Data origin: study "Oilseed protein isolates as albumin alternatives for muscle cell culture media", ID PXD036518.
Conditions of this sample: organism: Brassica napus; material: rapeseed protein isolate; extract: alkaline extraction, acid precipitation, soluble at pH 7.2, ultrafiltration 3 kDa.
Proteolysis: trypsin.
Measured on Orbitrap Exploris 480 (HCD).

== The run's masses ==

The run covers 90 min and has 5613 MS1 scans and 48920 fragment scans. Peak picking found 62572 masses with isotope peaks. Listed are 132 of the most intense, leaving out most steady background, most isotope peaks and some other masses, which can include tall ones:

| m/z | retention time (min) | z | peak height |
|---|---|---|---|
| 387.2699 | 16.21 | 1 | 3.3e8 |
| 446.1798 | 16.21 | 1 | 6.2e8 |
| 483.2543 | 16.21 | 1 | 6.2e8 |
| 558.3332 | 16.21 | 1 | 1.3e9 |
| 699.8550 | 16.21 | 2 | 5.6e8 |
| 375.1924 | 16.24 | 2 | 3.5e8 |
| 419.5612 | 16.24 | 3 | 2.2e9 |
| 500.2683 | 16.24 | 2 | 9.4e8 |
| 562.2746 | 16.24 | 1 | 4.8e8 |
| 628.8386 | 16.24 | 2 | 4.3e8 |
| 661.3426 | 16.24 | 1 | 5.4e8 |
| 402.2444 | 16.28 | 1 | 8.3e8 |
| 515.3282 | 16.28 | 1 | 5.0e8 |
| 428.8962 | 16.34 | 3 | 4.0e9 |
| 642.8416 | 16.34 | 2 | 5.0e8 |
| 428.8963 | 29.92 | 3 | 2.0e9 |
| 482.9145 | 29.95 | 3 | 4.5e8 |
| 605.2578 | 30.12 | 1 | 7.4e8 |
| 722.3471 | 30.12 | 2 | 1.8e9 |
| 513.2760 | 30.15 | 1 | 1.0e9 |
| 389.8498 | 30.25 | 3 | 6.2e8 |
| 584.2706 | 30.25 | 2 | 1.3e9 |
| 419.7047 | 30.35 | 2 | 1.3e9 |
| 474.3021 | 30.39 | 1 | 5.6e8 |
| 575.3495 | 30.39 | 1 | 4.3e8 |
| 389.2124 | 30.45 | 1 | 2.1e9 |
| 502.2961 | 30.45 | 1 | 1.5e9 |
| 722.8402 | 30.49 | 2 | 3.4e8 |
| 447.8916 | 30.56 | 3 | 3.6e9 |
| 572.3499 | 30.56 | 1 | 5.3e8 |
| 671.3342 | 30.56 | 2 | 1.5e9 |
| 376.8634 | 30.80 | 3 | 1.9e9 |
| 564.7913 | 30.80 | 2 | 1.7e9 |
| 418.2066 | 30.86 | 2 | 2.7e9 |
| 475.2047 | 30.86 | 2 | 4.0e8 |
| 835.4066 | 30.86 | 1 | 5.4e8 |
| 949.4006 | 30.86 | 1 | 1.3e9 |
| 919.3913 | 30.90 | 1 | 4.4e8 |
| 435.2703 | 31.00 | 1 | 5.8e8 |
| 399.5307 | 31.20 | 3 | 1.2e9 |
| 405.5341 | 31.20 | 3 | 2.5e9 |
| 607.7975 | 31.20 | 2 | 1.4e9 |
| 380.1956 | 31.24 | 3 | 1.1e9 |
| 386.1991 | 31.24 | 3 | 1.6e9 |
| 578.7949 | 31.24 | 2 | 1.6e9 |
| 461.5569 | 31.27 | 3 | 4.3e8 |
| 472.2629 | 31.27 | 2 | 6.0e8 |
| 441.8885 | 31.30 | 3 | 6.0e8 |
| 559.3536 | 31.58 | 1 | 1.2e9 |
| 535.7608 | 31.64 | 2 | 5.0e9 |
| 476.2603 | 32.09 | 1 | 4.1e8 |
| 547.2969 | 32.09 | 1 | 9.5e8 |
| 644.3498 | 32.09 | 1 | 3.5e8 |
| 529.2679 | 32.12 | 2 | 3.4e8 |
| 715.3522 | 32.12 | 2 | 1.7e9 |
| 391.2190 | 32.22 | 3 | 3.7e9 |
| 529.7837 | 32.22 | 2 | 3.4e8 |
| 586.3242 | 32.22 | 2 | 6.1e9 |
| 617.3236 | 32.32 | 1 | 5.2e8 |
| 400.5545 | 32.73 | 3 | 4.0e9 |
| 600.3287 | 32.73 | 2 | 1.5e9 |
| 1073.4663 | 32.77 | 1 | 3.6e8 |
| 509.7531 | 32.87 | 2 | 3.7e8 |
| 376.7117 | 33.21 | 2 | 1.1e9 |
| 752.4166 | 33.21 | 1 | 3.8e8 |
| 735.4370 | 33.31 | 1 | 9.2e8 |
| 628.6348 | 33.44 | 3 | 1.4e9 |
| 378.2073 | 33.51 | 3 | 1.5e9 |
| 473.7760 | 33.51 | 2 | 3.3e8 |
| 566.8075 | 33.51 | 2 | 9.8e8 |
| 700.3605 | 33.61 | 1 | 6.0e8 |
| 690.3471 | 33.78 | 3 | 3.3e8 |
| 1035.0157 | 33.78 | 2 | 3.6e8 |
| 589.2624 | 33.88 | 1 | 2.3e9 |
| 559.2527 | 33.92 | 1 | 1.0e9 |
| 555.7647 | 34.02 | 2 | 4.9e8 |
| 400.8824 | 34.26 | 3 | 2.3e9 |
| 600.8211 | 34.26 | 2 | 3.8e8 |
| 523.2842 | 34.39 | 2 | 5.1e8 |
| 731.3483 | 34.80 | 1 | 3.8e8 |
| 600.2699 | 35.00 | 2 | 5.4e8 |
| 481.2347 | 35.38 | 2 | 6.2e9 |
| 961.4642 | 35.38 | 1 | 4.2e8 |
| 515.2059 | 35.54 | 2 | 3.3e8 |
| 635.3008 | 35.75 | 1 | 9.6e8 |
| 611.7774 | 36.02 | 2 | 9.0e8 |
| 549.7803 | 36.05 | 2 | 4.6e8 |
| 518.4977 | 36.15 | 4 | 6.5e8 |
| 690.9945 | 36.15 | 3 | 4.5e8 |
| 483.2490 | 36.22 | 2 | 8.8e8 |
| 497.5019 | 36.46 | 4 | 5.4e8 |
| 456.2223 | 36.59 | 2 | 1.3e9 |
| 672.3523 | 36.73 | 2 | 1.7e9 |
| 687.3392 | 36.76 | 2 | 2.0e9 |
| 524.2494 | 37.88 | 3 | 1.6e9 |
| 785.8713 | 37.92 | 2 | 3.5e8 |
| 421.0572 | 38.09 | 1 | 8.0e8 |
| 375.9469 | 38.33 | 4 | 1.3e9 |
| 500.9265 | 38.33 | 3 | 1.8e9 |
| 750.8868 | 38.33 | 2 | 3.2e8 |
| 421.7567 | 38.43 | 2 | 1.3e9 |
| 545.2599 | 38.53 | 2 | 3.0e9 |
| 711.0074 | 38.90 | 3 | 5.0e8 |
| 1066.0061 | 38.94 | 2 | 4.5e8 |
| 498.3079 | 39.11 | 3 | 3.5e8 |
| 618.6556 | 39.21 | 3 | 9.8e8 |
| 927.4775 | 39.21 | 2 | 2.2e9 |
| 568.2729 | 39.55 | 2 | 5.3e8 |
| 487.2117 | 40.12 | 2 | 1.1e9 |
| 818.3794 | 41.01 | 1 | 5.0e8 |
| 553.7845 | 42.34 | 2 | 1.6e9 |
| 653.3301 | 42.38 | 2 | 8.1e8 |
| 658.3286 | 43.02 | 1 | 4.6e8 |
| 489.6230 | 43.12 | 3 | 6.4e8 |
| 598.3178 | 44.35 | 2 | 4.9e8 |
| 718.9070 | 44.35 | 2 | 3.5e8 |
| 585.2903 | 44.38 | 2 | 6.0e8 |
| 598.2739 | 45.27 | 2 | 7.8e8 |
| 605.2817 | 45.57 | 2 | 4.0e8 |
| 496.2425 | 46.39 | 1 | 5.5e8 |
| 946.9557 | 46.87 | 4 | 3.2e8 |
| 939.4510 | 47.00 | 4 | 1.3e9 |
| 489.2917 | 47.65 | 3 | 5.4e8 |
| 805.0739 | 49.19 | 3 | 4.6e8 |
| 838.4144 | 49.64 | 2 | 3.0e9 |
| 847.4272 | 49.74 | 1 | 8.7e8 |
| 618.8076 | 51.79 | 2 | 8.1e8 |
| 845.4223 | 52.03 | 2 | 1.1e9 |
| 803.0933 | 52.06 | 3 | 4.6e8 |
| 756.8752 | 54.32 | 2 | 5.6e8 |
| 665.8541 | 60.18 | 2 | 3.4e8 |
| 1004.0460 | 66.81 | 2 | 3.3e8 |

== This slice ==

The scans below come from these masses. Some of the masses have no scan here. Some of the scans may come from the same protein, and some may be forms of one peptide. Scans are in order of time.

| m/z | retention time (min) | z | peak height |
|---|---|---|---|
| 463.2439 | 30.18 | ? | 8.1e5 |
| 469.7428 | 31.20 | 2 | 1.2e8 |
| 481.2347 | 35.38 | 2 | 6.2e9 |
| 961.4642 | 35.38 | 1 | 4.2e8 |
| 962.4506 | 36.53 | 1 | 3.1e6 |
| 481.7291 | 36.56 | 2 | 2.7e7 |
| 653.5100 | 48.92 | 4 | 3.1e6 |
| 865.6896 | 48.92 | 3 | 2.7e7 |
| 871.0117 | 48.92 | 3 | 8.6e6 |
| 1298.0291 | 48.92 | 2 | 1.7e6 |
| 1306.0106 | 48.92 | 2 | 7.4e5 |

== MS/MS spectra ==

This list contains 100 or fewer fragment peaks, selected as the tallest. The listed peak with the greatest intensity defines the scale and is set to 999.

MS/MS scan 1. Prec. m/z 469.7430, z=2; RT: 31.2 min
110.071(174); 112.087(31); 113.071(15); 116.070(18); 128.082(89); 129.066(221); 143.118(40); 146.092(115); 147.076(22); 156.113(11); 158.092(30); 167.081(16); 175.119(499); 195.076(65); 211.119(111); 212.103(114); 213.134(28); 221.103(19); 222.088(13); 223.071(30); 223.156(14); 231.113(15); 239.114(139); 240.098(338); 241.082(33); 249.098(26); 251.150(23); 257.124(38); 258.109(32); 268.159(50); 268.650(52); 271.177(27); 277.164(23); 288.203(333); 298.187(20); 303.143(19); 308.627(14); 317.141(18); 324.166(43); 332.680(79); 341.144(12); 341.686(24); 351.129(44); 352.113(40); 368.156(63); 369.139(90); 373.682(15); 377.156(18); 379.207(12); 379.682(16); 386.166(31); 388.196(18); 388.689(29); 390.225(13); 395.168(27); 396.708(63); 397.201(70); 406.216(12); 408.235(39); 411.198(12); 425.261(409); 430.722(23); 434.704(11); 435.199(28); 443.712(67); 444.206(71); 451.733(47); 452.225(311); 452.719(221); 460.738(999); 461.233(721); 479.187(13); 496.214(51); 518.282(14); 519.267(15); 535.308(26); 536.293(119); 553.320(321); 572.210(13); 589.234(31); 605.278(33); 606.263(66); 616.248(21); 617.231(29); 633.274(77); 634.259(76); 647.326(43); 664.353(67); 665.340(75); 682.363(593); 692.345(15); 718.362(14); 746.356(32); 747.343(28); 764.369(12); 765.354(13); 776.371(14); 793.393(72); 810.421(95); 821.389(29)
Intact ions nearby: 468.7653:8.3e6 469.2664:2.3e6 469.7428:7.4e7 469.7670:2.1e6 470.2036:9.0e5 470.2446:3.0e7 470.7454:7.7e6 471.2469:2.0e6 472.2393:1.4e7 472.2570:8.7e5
Best match: QQEQHLR (99%)
Protein: Napin-1A (P24565)
Fragment matches:
mz,ion
460.738,prec-H2O++
461.233,prec-NH3++
682.363,y5
175.119,y1
425.261,y3
240.098,b2-NH3
288.203,y2
553.320,y4
110.071,imm H
239.114,b2-H2O
536.293,y4-NH3
810.421,y6
369.139,b3-NH3
332.680,y5-H2O++
633.274,b5-H2O
634.259,b5-NH3
665.340,y5-NH3
793.393,y6-NH3
397.201,y6-NH3++
664.353,y5-H2O
368.156,b3-H2O
396.708,y6-H2O++
268.650,y4-NH3++
496.214,b4-H2O
408.235,y3-NH3
257.124,b2
258.109,internal QE
746.356,b6-H2O
386.166,b3
112.087,imm R-NH3
158.092,y1-NH3
747.343,b6-NH3
395.168,internal EQH
271.177,y2-NH3
535.308,y4-H2O
341.686,y5++
251.150,internal HL
277.164,y4++
317.141,b5-H2O++
377.156,internal EQH-H2O
373.682,b6-H2O++
223.156,internal HL-CO
379.207,internal QHL
764.369,b6

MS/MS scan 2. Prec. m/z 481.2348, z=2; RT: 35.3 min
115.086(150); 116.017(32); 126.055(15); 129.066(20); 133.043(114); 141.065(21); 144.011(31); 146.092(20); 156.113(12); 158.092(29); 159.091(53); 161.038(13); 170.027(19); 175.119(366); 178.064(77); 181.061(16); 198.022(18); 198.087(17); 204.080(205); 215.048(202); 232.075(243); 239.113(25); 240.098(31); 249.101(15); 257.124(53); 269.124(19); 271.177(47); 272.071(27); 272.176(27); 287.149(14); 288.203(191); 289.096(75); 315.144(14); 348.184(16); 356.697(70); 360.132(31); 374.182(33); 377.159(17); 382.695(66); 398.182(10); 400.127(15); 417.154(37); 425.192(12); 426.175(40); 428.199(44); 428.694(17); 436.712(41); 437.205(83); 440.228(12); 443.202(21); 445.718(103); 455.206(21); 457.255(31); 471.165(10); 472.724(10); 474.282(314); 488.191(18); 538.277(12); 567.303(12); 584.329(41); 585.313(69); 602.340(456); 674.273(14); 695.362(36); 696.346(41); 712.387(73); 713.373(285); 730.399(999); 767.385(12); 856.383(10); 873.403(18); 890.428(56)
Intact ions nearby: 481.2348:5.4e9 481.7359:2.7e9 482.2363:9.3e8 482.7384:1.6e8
Best match: AC(+57.02)QQWIR (99%)
Protein: Napin-1A (P24565)
Fragment matches:
mz,ion
730.399,y5
602.340,y4
175.119,y1
474.282,y3
713.373,y5-NH3
232.075,b2
204.080,a2
288.203,y2
133.043,imm C(cam)
445.718,y6++
437.205,y6-NH3++
289.096,internal C(+57.02)Q
585.313,y4-NH3
890.428,y6
159.091,imm W
257.124,internal QQ
271.177,y2-NH3
584.329,y4-H2O
417.154,internal C(+57.02)QQ
457.255,y3-NH3
360.132,b3
158.092,y1-NH3
443.202,internal QQW
873.403,y6-NH3
488.191,b4
287.149,internal QW-CO
674.273,b5
315.144,internal QW
472.724,prec-NH3++
471.165,b4-NH3

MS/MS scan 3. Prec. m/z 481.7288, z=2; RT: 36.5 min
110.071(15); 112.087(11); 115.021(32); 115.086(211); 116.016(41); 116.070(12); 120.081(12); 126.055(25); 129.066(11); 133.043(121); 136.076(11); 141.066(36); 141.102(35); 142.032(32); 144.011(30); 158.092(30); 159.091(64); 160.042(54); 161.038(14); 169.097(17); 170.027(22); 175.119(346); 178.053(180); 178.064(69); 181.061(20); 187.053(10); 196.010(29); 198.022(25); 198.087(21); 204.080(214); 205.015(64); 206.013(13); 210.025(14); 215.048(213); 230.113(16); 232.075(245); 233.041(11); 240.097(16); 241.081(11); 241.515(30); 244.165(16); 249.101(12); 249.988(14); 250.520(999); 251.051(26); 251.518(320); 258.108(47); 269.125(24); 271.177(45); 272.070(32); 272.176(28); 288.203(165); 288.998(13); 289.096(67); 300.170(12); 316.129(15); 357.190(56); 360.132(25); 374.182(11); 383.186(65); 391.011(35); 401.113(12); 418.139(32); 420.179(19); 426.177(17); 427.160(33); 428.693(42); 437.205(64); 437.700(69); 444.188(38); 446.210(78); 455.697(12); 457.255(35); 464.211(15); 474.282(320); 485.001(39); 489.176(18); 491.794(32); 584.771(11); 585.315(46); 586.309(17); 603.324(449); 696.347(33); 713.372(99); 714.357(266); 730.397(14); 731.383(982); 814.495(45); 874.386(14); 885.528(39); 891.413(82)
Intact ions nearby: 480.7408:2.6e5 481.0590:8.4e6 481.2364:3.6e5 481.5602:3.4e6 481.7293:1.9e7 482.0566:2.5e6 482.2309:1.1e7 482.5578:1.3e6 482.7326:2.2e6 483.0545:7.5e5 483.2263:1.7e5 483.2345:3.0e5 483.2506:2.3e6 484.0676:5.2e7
Against scan 2, this peptide measures about 0.99 Da heavier. The peaks in common include that scan's b2, b3, y1, y2 and y3. Shifted by that mass, divided by the ion's charge: scan 2's b4 to 489.176, y4 to 603.324, y5 to 731.383, y6 to 891.413, y6++ to 446.210.
Best match: AC(+57.02)QQ(+0.98)WIR (99%)
Protein: Napin-1A (P24565)
Fragment matches:
mz,ion
731.383,y5
603.324,y4
175.119,y1
474.282,y3
714.357,y5-NH3
232.075,b2
204.080,a2
288.203,y2
133.043,imm C(cam)
891.413,y6
446.210,y6++
437.700,y6-NH3++
289.096,internal C(+57.02)Q
159.091,imm W
258.108,internal QQ(+0.98)
585.315,y4-H2O
271.177,y2-NH3
444.188,internal QQ(+0.98)W
457.255,y3-NH3
418.139,internal C(+57.02)QQ(+0.98)
158.092,y1-NH3
272.176,internal WI-CO
360.132,b3
489.176,b4
230.113,internal QQ(+0.98)-CO
316.129,internal Q(+0.98)W
874.386,y6-NH3
300.170,internal WI
112.087,imm R-NH3

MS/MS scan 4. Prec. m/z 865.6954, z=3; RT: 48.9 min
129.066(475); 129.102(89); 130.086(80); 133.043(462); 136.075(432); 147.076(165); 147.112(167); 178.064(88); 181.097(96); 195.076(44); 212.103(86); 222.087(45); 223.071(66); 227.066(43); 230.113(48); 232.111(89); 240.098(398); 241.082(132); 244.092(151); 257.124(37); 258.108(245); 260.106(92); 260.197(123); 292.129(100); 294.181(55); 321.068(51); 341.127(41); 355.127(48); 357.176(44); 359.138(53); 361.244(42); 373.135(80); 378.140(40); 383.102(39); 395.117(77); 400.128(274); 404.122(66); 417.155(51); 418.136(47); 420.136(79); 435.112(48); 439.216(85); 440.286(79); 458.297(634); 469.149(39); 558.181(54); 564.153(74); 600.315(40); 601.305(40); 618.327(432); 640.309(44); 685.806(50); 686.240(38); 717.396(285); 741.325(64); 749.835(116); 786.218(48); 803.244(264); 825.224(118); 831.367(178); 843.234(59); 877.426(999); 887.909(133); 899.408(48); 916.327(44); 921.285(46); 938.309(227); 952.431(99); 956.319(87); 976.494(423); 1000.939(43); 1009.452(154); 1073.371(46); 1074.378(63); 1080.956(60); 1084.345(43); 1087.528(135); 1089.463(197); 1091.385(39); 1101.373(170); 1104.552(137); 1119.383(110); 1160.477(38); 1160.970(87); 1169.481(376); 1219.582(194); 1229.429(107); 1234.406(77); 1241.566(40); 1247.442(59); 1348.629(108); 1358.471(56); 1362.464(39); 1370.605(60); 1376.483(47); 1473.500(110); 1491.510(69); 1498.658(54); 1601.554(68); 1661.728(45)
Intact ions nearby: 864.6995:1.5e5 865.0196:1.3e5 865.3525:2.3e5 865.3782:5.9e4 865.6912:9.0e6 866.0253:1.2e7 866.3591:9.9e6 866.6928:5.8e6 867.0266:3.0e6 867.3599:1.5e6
Best match: EQC(+57.02)C(+57.02)NELYQEDQVC(+57.02)VC(+57.02)PTLK + a sodium ion in place of a proton (+21.982 Da) (site open) (90%)
Protein: Napin-1A (P24565)
Fragment matches:
mz,ion
877.426,y7
458.297,y4
133.043,imm C(cam)
136.075,imm Y
618.327,y5
976.494,y8
240.098,b2-H2O
1169.481,y18++
717.396,y6
400.128,b3-H2O
803.244,b6-H2O
258.108,b2
1089.463,y17++
831.367,y13++
147.112,y1
1009.452,y16++
244.092,internal NE
1104.552,y9
1087.528,y9-NH3
887.909,y14++
241.082,b2-NH3
260.197,y2
749.835,y12++
1473.500,b11-H2O
292.129,internal YQ
952.431,y15++
260.106,internal VC(+57.02)
232.111,internal VC(+57.02)-CO
129.102,y1-H2O
1160.970,y18-NH3++
439.216,y7++
130.086,y1-NH3
420.136,internal C(+57.02)VC(+57.02)
440.286,y4-H2O
395.117,internal QED(+21.98)
564.153,internal C(+57.02)C(+57.02)NE
1491.510,b11
1601.554,b12-H2O
404.122,internal C(+57.02)NE
741.325,y12-NH3++
1080.956,y17-NH3++
1370.605,y11
558.181,internal YQED(+21.98)
1498.658,y12
359.138,internal C(+57.02)PT
321.068,internal C(+57.02)C(+57.02)
685.806,y11++
230.113,a2
435.112,internal C(+57.02)C(+57.02)N
418.136,b3
1661.728,y13
357.176,internal NEL
916.327,b7-H2O
1000.939,y16-NH3++
361.244,y3
341.127,internal C(+57.02)PT-H2O
1241.566,y10
601.305,y5-NH3
600.315,y5-H2O
1160.477,y18-H2O++

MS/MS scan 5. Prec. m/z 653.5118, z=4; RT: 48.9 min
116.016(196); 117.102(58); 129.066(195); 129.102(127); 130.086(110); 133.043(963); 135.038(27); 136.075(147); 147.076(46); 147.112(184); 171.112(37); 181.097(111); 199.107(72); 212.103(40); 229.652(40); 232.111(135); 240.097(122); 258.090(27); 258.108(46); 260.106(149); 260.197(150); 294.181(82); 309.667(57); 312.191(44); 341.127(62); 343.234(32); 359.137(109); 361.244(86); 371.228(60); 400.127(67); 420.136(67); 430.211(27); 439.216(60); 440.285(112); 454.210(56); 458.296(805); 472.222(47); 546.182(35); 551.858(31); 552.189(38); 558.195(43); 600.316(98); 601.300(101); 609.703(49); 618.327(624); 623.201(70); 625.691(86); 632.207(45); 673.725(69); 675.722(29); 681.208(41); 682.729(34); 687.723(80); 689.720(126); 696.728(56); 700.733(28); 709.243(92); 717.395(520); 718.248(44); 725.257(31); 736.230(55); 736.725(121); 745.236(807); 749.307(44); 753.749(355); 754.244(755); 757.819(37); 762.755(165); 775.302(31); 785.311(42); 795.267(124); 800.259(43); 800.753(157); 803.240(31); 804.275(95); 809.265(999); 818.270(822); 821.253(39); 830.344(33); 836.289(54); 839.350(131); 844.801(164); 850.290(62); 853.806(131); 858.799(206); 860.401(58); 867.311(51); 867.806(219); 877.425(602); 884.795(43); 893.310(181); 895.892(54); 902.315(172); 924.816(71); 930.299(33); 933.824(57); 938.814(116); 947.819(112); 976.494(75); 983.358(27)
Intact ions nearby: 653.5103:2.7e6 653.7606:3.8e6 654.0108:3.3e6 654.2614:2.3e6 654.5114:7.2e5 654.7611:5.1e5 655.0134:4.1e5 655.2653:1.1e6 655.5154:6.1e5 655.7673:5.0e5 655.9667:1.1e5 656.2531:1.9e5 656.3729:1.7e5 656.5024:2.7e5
Relative to scan 4, this peptide measures about 15.95 Da heavier. Recurring here: that scan's y2, y3, y4, y5, y6, y7, y7++ and y8. Moved by the same mass, divided by the ion's charge: that scan's y12++ to 757.819, y13++ to 839.350, y14++ to 895.892.
Best match: EQC(+57.02)C(+57.02)NELYQEDQVC(+57.02)VC(+57.02)PTLK with a calcium ion in place of two protons (+37.947 Da) (unlocalised) (90%)
Protein: Napin-1A (P24565)
Fragment matches:
mz,ion
133.043,imm C(cam)
458.296,y4
618.327,y5
877.425,y7
717.395,y6
147.112,y1
260.197,y2
136.075,imm Y
839.350,y13++
129.102,y1-H2O
240.097,b2-H2O
440.285,y4-H2O
130.086,y1-NH3
359.137,internal C(+57.02)PT
601.300,y5-NH3
600.316,y5-H2O
361.244,y3
294.181,internal PTL-H2O
976.494,y8
420.136,internal C(+57.02)VC(+57.02)
400.127,b3-H2O
341.127,internal C(+57.02)PT-H2O
439.216,y7++
860.401,y7-NH3
309.667,y5++
895.892,y14++
472.222,internal C(+57.02)PTL
258.108,b2
749.307,y12-NH3++
312.191,internal PTL
229.652,y4++
821.253,b6
757.819,y12++
830.344,y13-H2O++
343.234,y3-H2O
803.240,b6-H2O
430.211,y7-H2O++

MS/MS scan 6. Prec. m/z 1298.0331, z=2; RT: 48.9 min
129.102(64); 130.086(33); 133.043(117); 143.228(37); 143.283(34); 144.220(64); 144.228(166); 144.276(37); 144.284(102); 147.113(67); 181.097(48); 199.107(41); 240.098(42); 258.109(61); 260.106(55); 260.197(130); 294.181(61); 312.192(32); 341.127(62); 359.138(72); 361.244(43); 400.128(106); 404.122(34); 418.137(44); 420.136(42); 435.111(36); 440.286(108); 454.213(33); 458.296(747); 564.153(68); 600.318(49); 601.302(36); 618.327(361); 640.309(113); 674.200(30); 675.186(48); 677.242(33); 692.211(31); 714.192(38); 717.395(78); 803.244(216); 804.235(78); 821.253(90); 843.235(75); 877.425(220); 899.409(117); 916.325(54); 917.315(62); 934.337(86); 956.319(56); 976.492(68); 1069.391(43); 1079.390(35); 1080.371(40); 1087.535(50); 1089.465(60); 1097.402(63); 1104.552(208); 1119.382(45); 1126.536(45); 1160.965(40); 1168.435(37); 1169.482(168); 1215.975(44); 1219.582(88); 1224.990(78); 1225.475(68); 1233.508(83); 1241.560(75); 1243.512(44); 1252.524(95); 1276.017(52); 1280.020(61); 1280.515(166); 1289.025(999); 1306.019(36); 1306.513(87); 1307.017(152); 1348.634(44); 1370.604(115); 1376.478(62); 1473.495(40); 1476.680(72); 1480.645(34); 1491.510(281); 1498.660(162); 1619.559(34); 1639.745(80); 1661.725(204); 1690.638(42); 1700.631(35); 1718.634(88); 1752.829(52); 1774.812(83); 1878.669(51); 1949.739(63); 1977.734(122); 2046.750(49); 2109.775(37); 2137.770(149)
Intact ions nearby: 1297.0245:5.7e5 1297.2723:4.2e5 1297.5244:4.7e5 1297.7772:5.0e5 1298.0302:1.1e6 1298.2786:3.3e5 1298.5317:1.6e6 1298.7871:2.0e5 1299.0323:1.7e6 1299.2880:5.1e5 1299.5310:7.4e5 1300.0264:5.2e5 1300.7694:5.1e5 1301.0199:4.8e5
The same neutral mass as scan 4, in a different charge state and at about the same time. A modification may sit on another residue here, which would move the fragments between the two sites. Shared peaks include scan 4's y7, y8, y9, y11, y12, y13, y17++ and y18++.
Best match: EQC(+57.02)C(+57.02)NELYQEDQVC(+57.02)VC(+57.02)PTLK with a sodium ion in place of a proton (+21.982 Da) (unlocalised) (90%)
Protein: Napin-1A (P24565)
Fragment matches:
mz,ion
1289.025,prec-H2O++
458.296,y4
618.327,y5
1491.510,b11
877.425,y7
803.244,b6-H2O
1104.552,y9
1661.725,y13
1169.482,y18++
1498.660,y12
2137.770,b16
260.197,y2
1977.734,b15
133.043,imm C(cam)
1370.604,y11
440.286,y4-H2O
400.128,b3-H2O
821.253,b6
1718.634,b13
1219.582,y10
934.337,b7
1233.508,y19++
1774.812,y14
804.235,b6-NH3
717.395,y6
1224.990,y19-NH3++
359.138,internal C(+57.02)PT
564.153,internal C(+57.02)C(+57.02)NE
976.492,y8
147.113,y1
129.102,y1-H2O
1949.739,a15
1097.402,b8
917.315,b7-NH3
341.127,internal C(+57.02)PT-H2O
1376.478,b10
294.181,internal PTL-H2O
258.109,b2
1089.465,y17++
260.106,internal VC(+57.02)
916.325,b7-H2O
1878.669,b14
1087.535,y9-NH3
600.318,y5-H2O
181.097,internal PT-H2O
675.186,b5-NH3
418.137,b3
361.244,y3
240.098,b2-H2O
1690.638,a13
420.136,internal C(+57.02)VC(+57.02)
199.107,internal PT
1080.371,b8-NH3
1160.965,y18-NH3++
1473.495,b11-H2O
2109.775,a16
435.111,internal C(+57.02)C(+57.02)N
601.302,y5-NH3
1079.390,b8-H2O
1700.631,b13-H2O
404.122,internal C(+57.02)NE
1480.645,y12-H2O
1619.559,b12
130.086,y1-NH3
312.192,internal PTL
692.211,b5
674.200,b5-H2O

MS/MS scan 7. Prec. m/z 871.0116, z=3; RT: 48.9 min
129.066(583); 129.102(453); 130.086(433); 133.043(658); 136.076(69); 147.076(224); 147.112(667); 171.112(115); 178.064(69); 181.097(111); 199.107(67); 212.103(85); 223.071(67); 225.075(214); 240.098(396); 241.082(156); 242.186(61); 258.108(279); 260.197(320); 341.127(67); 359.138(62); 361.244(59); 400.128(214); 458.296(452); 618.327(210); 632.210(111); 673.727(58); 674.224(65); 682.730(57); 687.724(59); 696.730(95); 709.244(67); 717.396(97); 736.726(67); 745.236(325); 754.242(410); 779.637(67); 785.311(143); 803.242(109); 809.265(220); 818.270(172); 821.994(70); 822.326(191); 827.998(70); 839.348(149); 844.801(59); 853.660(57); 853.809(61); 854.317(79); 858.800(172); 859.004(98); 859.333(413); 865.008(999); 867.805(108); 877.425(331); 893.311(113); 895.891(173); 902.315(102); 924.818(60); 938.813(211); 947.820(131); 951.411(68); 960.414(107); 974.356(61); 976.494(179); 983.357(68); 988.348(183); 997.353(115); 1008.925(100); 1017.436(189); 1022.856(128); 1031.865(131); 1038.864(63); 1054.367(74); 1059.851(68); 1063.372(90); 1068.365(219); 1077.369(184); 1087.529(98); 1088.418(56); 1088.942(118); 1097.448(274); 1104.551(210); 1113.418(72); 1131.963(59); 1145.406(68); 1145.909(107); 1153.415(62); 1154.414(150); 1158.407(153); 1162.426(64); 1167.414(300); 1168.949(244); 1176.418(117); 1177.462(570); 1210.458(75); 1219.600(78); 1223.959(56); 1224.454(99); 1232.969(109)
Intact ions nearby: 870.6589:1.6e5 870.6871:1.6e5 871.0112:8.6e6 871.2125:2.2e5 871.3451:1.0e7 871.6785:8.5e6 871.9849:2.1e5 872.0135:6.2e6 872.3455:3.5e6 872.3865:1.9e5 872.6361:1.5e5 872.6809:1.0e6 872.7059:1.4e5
Best match: unassigned

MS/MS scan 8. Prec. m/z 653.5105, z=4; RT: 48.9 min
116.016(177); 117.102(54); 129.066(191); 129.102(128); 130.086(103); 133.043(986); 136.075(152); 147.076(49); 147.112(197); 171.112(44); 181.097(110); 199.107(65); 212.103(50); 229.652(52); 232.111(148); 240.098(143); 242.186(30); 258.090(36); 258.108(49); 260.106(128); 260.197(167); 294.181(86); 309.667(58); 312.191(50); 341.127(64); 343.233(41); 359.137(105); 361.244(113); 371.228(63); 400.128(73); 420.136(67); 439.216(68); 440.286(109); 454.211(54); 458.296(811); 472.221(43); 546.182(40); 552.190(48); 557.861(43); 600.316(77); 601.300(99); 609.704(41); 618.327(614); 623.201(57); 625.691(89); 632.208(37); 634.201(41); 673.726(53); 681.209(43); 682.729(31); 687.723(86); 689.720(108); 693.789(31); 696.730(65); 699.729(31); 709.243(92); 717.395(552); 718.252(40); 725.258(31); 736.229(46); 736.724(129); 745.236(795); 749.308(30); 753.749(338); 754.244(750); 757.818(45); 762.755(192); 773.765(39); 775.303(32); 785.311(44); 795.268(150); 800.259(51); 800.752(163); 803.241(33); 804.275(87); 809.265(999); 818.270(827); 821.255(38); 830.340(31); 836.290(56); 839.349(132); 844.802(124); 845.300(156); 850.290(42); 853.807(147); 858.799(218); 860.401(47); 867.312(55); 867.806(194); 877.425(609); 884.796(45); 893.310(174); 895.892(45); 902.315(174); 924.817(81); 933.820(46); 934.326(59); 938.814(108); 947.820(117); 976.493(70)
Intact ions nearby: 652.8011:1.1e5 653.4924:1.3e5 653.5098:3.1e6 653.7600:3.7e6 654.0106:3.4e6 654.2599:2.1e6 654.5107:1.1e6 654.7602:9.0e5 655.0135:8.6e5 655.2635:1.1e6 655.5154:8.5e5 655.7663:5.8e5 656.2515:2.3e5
The same precursor as scan 5 and at about the same time. The peaks in common include that scan's y5++, y6, y7, y7++, y8, y12++, y13++ and y14++.
Best match: EQC(+57.02)C(+57.02)NELYQEDQVC(+57.02)VC(+57.02)PTLK and a calcium ion in place of two protons (+37.947 Da), position not fixed by the fragments (90%)
Protein: Napin-1A (P24565)
Fragment matches:
mz,ion
133.043,imm C(cam)
458.296,y4
618.327,y5
877.425,y7
717.395,y6
147.112,y1
260.197,y2
136.075,imm Y
240.098,b2-H2O
839.349,y13++
129.102,y1-H2O
361.244,y3
440.286,y4-H2O
359.137,internal C(+57.02)PT
130.086,y1-NH3
601.300,y5-NH3
294.181,internal PTL-H2O
600.316,y5-H2O
400.128,b3-H2O
976.493,y8
439.216,y7++
420.136,internal C(+57.02)VC(+57.02)
341.127,internal C(+57.02)PT-H2O
309.667,y5++
229.652,y4++
312.191,internal PTL
258.108,b2
860.401,y7-NH3
895.892,y14++
757.818,y12++
472.221,internal C(+57.02)PTL
343.233,y3-H2O
821.255,b6
803.241,b6-H2O
830.340,y13-H2O++
693.789,y11++
749.308,y12-NH3++
242.186,y2-H2O

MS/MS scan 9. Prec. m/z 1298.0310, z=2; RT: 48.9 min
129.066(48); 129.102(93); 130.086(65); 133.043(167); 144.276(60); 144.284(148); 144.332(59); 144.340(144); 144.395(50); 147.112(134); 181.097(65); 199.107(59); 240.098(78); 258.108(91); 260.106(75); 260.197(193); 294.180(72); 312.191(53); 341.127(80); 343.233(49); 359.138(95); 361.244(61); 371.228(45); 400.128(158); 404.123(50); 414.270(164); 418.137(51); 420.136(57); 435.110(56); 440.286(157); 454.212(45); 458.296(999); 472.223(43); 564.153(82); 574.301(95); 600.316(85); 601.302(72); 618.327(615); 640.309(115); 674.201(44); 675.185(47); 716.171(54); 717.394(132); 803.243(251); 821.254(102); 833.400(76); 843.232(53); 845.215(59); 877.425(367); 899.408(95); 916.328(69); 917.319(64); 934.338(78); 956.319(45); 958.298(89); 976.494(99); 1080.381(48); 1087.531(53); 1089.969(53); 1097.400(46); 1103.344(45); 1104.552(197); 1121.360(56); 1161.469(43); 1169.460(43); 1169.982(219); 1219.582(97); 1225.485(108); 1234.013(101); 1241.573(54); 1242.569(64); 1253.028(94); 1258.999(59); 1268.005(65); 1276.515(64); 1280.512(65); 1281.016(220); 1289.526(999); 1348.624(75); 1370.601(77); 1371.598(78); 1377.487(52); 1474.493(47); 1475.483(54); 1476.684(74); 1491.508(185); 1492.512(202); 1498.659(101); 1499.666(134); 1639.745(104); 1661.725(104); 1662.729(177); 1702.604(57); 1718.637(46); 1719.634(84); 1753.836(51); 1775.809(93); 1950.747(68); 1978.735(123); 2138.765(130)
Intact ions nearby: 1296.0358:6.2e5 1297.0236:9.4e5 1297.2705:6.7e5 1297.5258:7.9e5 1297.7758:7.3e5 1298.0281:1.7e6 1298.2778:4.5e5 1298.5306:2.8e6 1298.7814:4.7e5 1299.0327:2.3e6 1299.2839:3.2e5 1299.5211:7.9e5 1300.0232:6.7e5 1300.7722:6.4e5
Same precursor as scan 6 and at about the same time. Recurring here: scan 6's y6, y7, y8, y9, y10, y11, y12 and y13.
Best match: EQC(+57.02)C(+57.02)NELYQEDQVC(+57.02)VC(+57.02)PTLK with a sodium ion in place of a proton (+21.982 Da); the site is not settled (90%)
Protein: Napin-1A (P24565)
Fragment matches:
mz,ion
458.296,y4
1289.526,prec-NH3++
618.327,y5
877.425,y7
803.243,b6-H2O
1492.512,b11 13C
1104.552,y9
260.197,y2
1491.508,b11
1662.729,y13 13C
133.043,imm C(cam)
400.128,b3-H2O
440.286,y4-H2O
1499.666,y12 13C
147.112,y1
717.394,y6
1661.725,y13
821.254,b6
1498.659,y12
976.494,y8
1219.582,y10
359.138,internal C(+57.02)PT
129.102,y1-H2O
258.108,b2
600.316,y5-H2O
1719.634,b13 13C
564.153,internal C(+57.02)C(+57.02)NE
341.127,internal C(+57.02)PT-H2O
1371.598,y11 13C
934.338,b7
240.098,b2-H2O
1370.601,y11
260.106,internal VC(+57.02)
601.302,y5-NH3
294.180,internal PTL-H2O
916.328,b7-H2O
181.097,internal PT-H2O
130.086,y1-NH3
917.319,b7-NH3
361.244,y3
199.107,internal PT
420.136,internal C(+57.02)VC(+57.02)
435.110,internal C(+57.02)C(+57.02)N
1087.531,y9-NH3
312.191,internal PTL
418.137,b3
404.123,internal C(+57.02)NE
343.233,y3-H2O
1080.381,b8-NH3
1474.493,b11-NH3
675.185,b5-NH3
1718.637,b13
1097.400,b8
674.201,b5-H2O
472.223,internal C(+57.02)PTL

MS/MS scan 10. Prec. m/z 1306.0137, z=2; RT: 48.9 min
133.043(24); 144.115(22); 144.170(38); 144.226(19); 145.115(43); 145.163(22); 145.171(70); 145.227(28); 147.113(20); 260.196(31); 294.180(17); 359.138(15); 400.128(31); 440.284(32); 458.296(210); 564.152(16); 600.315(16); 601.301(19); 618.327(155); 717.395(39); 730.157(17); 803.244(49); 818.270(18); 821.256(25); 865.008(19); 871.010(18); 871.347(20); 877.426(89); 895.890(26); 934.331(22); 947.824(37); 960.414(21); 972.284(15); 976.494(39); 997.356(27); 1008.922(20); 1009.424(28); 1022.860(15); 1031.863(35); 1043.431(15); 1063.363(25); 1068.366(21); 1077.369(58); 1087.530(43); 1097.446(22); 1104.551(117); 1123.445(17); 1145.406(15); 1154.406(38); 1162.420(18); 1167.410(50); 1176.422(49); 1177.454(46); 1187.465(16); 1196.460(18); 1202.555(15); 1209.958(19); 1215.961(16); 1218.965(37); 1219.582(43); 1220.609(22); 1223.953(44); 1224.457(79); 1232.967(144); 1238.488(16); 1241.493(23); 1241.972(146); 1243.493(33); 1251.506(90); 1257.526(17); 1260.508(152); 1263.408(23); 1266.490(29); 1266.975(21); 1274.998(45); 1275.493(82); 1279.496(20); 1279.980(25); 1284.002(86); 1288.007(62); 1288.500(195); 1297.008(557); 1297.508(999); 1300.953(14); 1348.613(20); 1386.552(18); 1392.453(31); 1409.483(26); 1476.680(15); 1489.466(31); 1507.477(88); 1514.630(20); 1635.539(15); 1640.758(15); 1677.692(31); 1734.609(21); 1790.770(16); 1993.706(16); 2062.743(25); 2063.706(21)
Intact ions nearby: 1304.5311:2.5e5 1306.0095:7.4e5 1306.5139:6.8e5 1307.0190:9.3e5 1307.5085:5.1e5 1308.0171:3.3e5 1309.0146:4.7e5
The same neutral mass and time as scan 5, whose b6, y2, y4, y5, y6, y7, y8 and y14++ are here too. So this is probably the same peptide, although on its own this scan gives no match.
Best match: unidentified

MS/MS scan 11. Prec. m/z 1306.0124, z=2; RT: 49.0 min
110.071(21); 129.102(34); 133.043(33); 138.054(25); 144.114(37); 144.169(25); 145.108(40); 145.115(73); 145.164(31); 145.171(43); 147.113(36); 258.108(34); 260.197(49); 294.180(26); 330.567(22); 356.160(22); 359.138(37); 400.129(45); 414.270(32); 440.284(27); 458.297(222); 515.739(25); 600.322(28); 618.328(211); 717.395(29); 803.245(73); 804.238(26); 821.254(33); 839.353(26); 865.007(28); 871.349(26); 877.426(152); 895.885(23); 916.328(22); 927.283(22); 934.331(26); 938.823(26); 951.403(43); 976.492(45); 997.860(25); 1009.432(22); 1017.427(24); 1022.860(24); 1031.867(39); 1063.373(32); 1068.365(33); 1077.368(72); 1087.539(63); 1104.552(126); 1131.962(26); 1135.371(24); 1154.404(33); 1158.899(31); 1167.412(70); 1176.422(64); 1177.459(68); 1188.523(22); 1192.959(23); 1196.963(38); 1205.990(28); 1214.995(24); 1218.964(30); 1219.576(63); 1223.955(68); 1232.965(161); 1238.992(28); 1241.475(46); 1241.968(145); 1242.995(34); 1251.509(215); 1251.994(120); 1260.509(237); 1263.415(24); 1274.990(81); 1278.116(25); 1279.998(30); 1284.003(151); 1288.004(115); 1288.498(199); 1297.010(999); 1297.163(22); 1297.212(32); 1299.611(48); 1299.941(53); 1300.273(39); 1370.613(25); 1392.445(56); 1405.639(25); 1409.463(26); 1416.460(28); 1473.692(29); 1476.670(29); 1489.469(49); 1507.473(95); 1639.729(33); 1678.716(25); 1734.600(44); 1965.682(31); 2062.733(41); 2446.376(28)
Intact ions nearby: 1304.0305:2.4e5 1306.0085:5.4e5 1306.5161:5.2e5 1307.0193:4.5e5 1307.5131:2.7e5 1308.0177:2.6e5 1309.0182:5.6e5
Best match: no confident match

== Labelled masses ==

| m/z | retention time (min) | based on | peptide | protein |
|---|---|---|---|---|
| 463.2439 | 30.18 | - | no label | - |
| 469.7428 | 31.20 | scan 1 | QQEQHLR | Napin-1A (P24565) |
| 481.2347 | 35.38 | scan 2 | AC(+57.02)QQWIR | Napin-1A (P24565) |
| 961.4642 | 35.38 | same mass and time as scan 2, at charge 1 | AC(+57.02)QQWIR | Napin-1A (P24565) |
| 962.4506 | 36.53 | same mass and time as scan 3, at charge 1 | AC(+57.02)QQ(+0.98)WIR | Napin-1A (P24565) |
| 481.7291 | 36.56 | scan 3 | AC(+57.02)QQ(+0.98)WIR | Napin-1A (P24565) |
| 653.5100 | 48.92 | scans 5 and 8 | EQC(+57.02)C(+57.02)NELYQEDQVC(+57.02)VC(+57.02)PTLK and a calcium ion in place of two protons (+37.947 Da), position not fixed by the fragments | Napin-1A (P24565) |
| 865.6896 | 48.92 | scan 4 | EQC(+57.02)C(+57.02)NELYQEDQVC(+57.02)VC(+57.02)PTLK and a sodium ion in place of a proton (+21.982 Da), position not fixed by the fragments | Napin-1A (P24565) |
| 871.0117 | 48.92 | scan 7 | no label | - |
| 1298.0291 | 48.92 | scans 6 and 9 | EQC(+57.02)C(+57.02)NELYQEDQVC(+57.02)VC(+57.02)PTLK and a sodium ion in place of a proton (+21.982 Da), position not fixed by the fragments | Napin-1A (P24565) |
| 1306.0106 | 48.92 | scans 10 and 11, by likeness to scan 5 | EQC(+57.02)C(+57.02)NELYQEDQVC(+57.02)VC(+57.02)PTLK, carrying a calcium ion in place of two protons (+37.947 Da) at an undetermined site | Napin-1A (P24565) |

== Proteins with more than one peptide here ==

- Scans 1, 2, 3, 4, 5, 6, 8 and 9: 3 peptides of Napin-1A (P24565). These scans cover residues 10-23 and 43-62 of its 110 residues.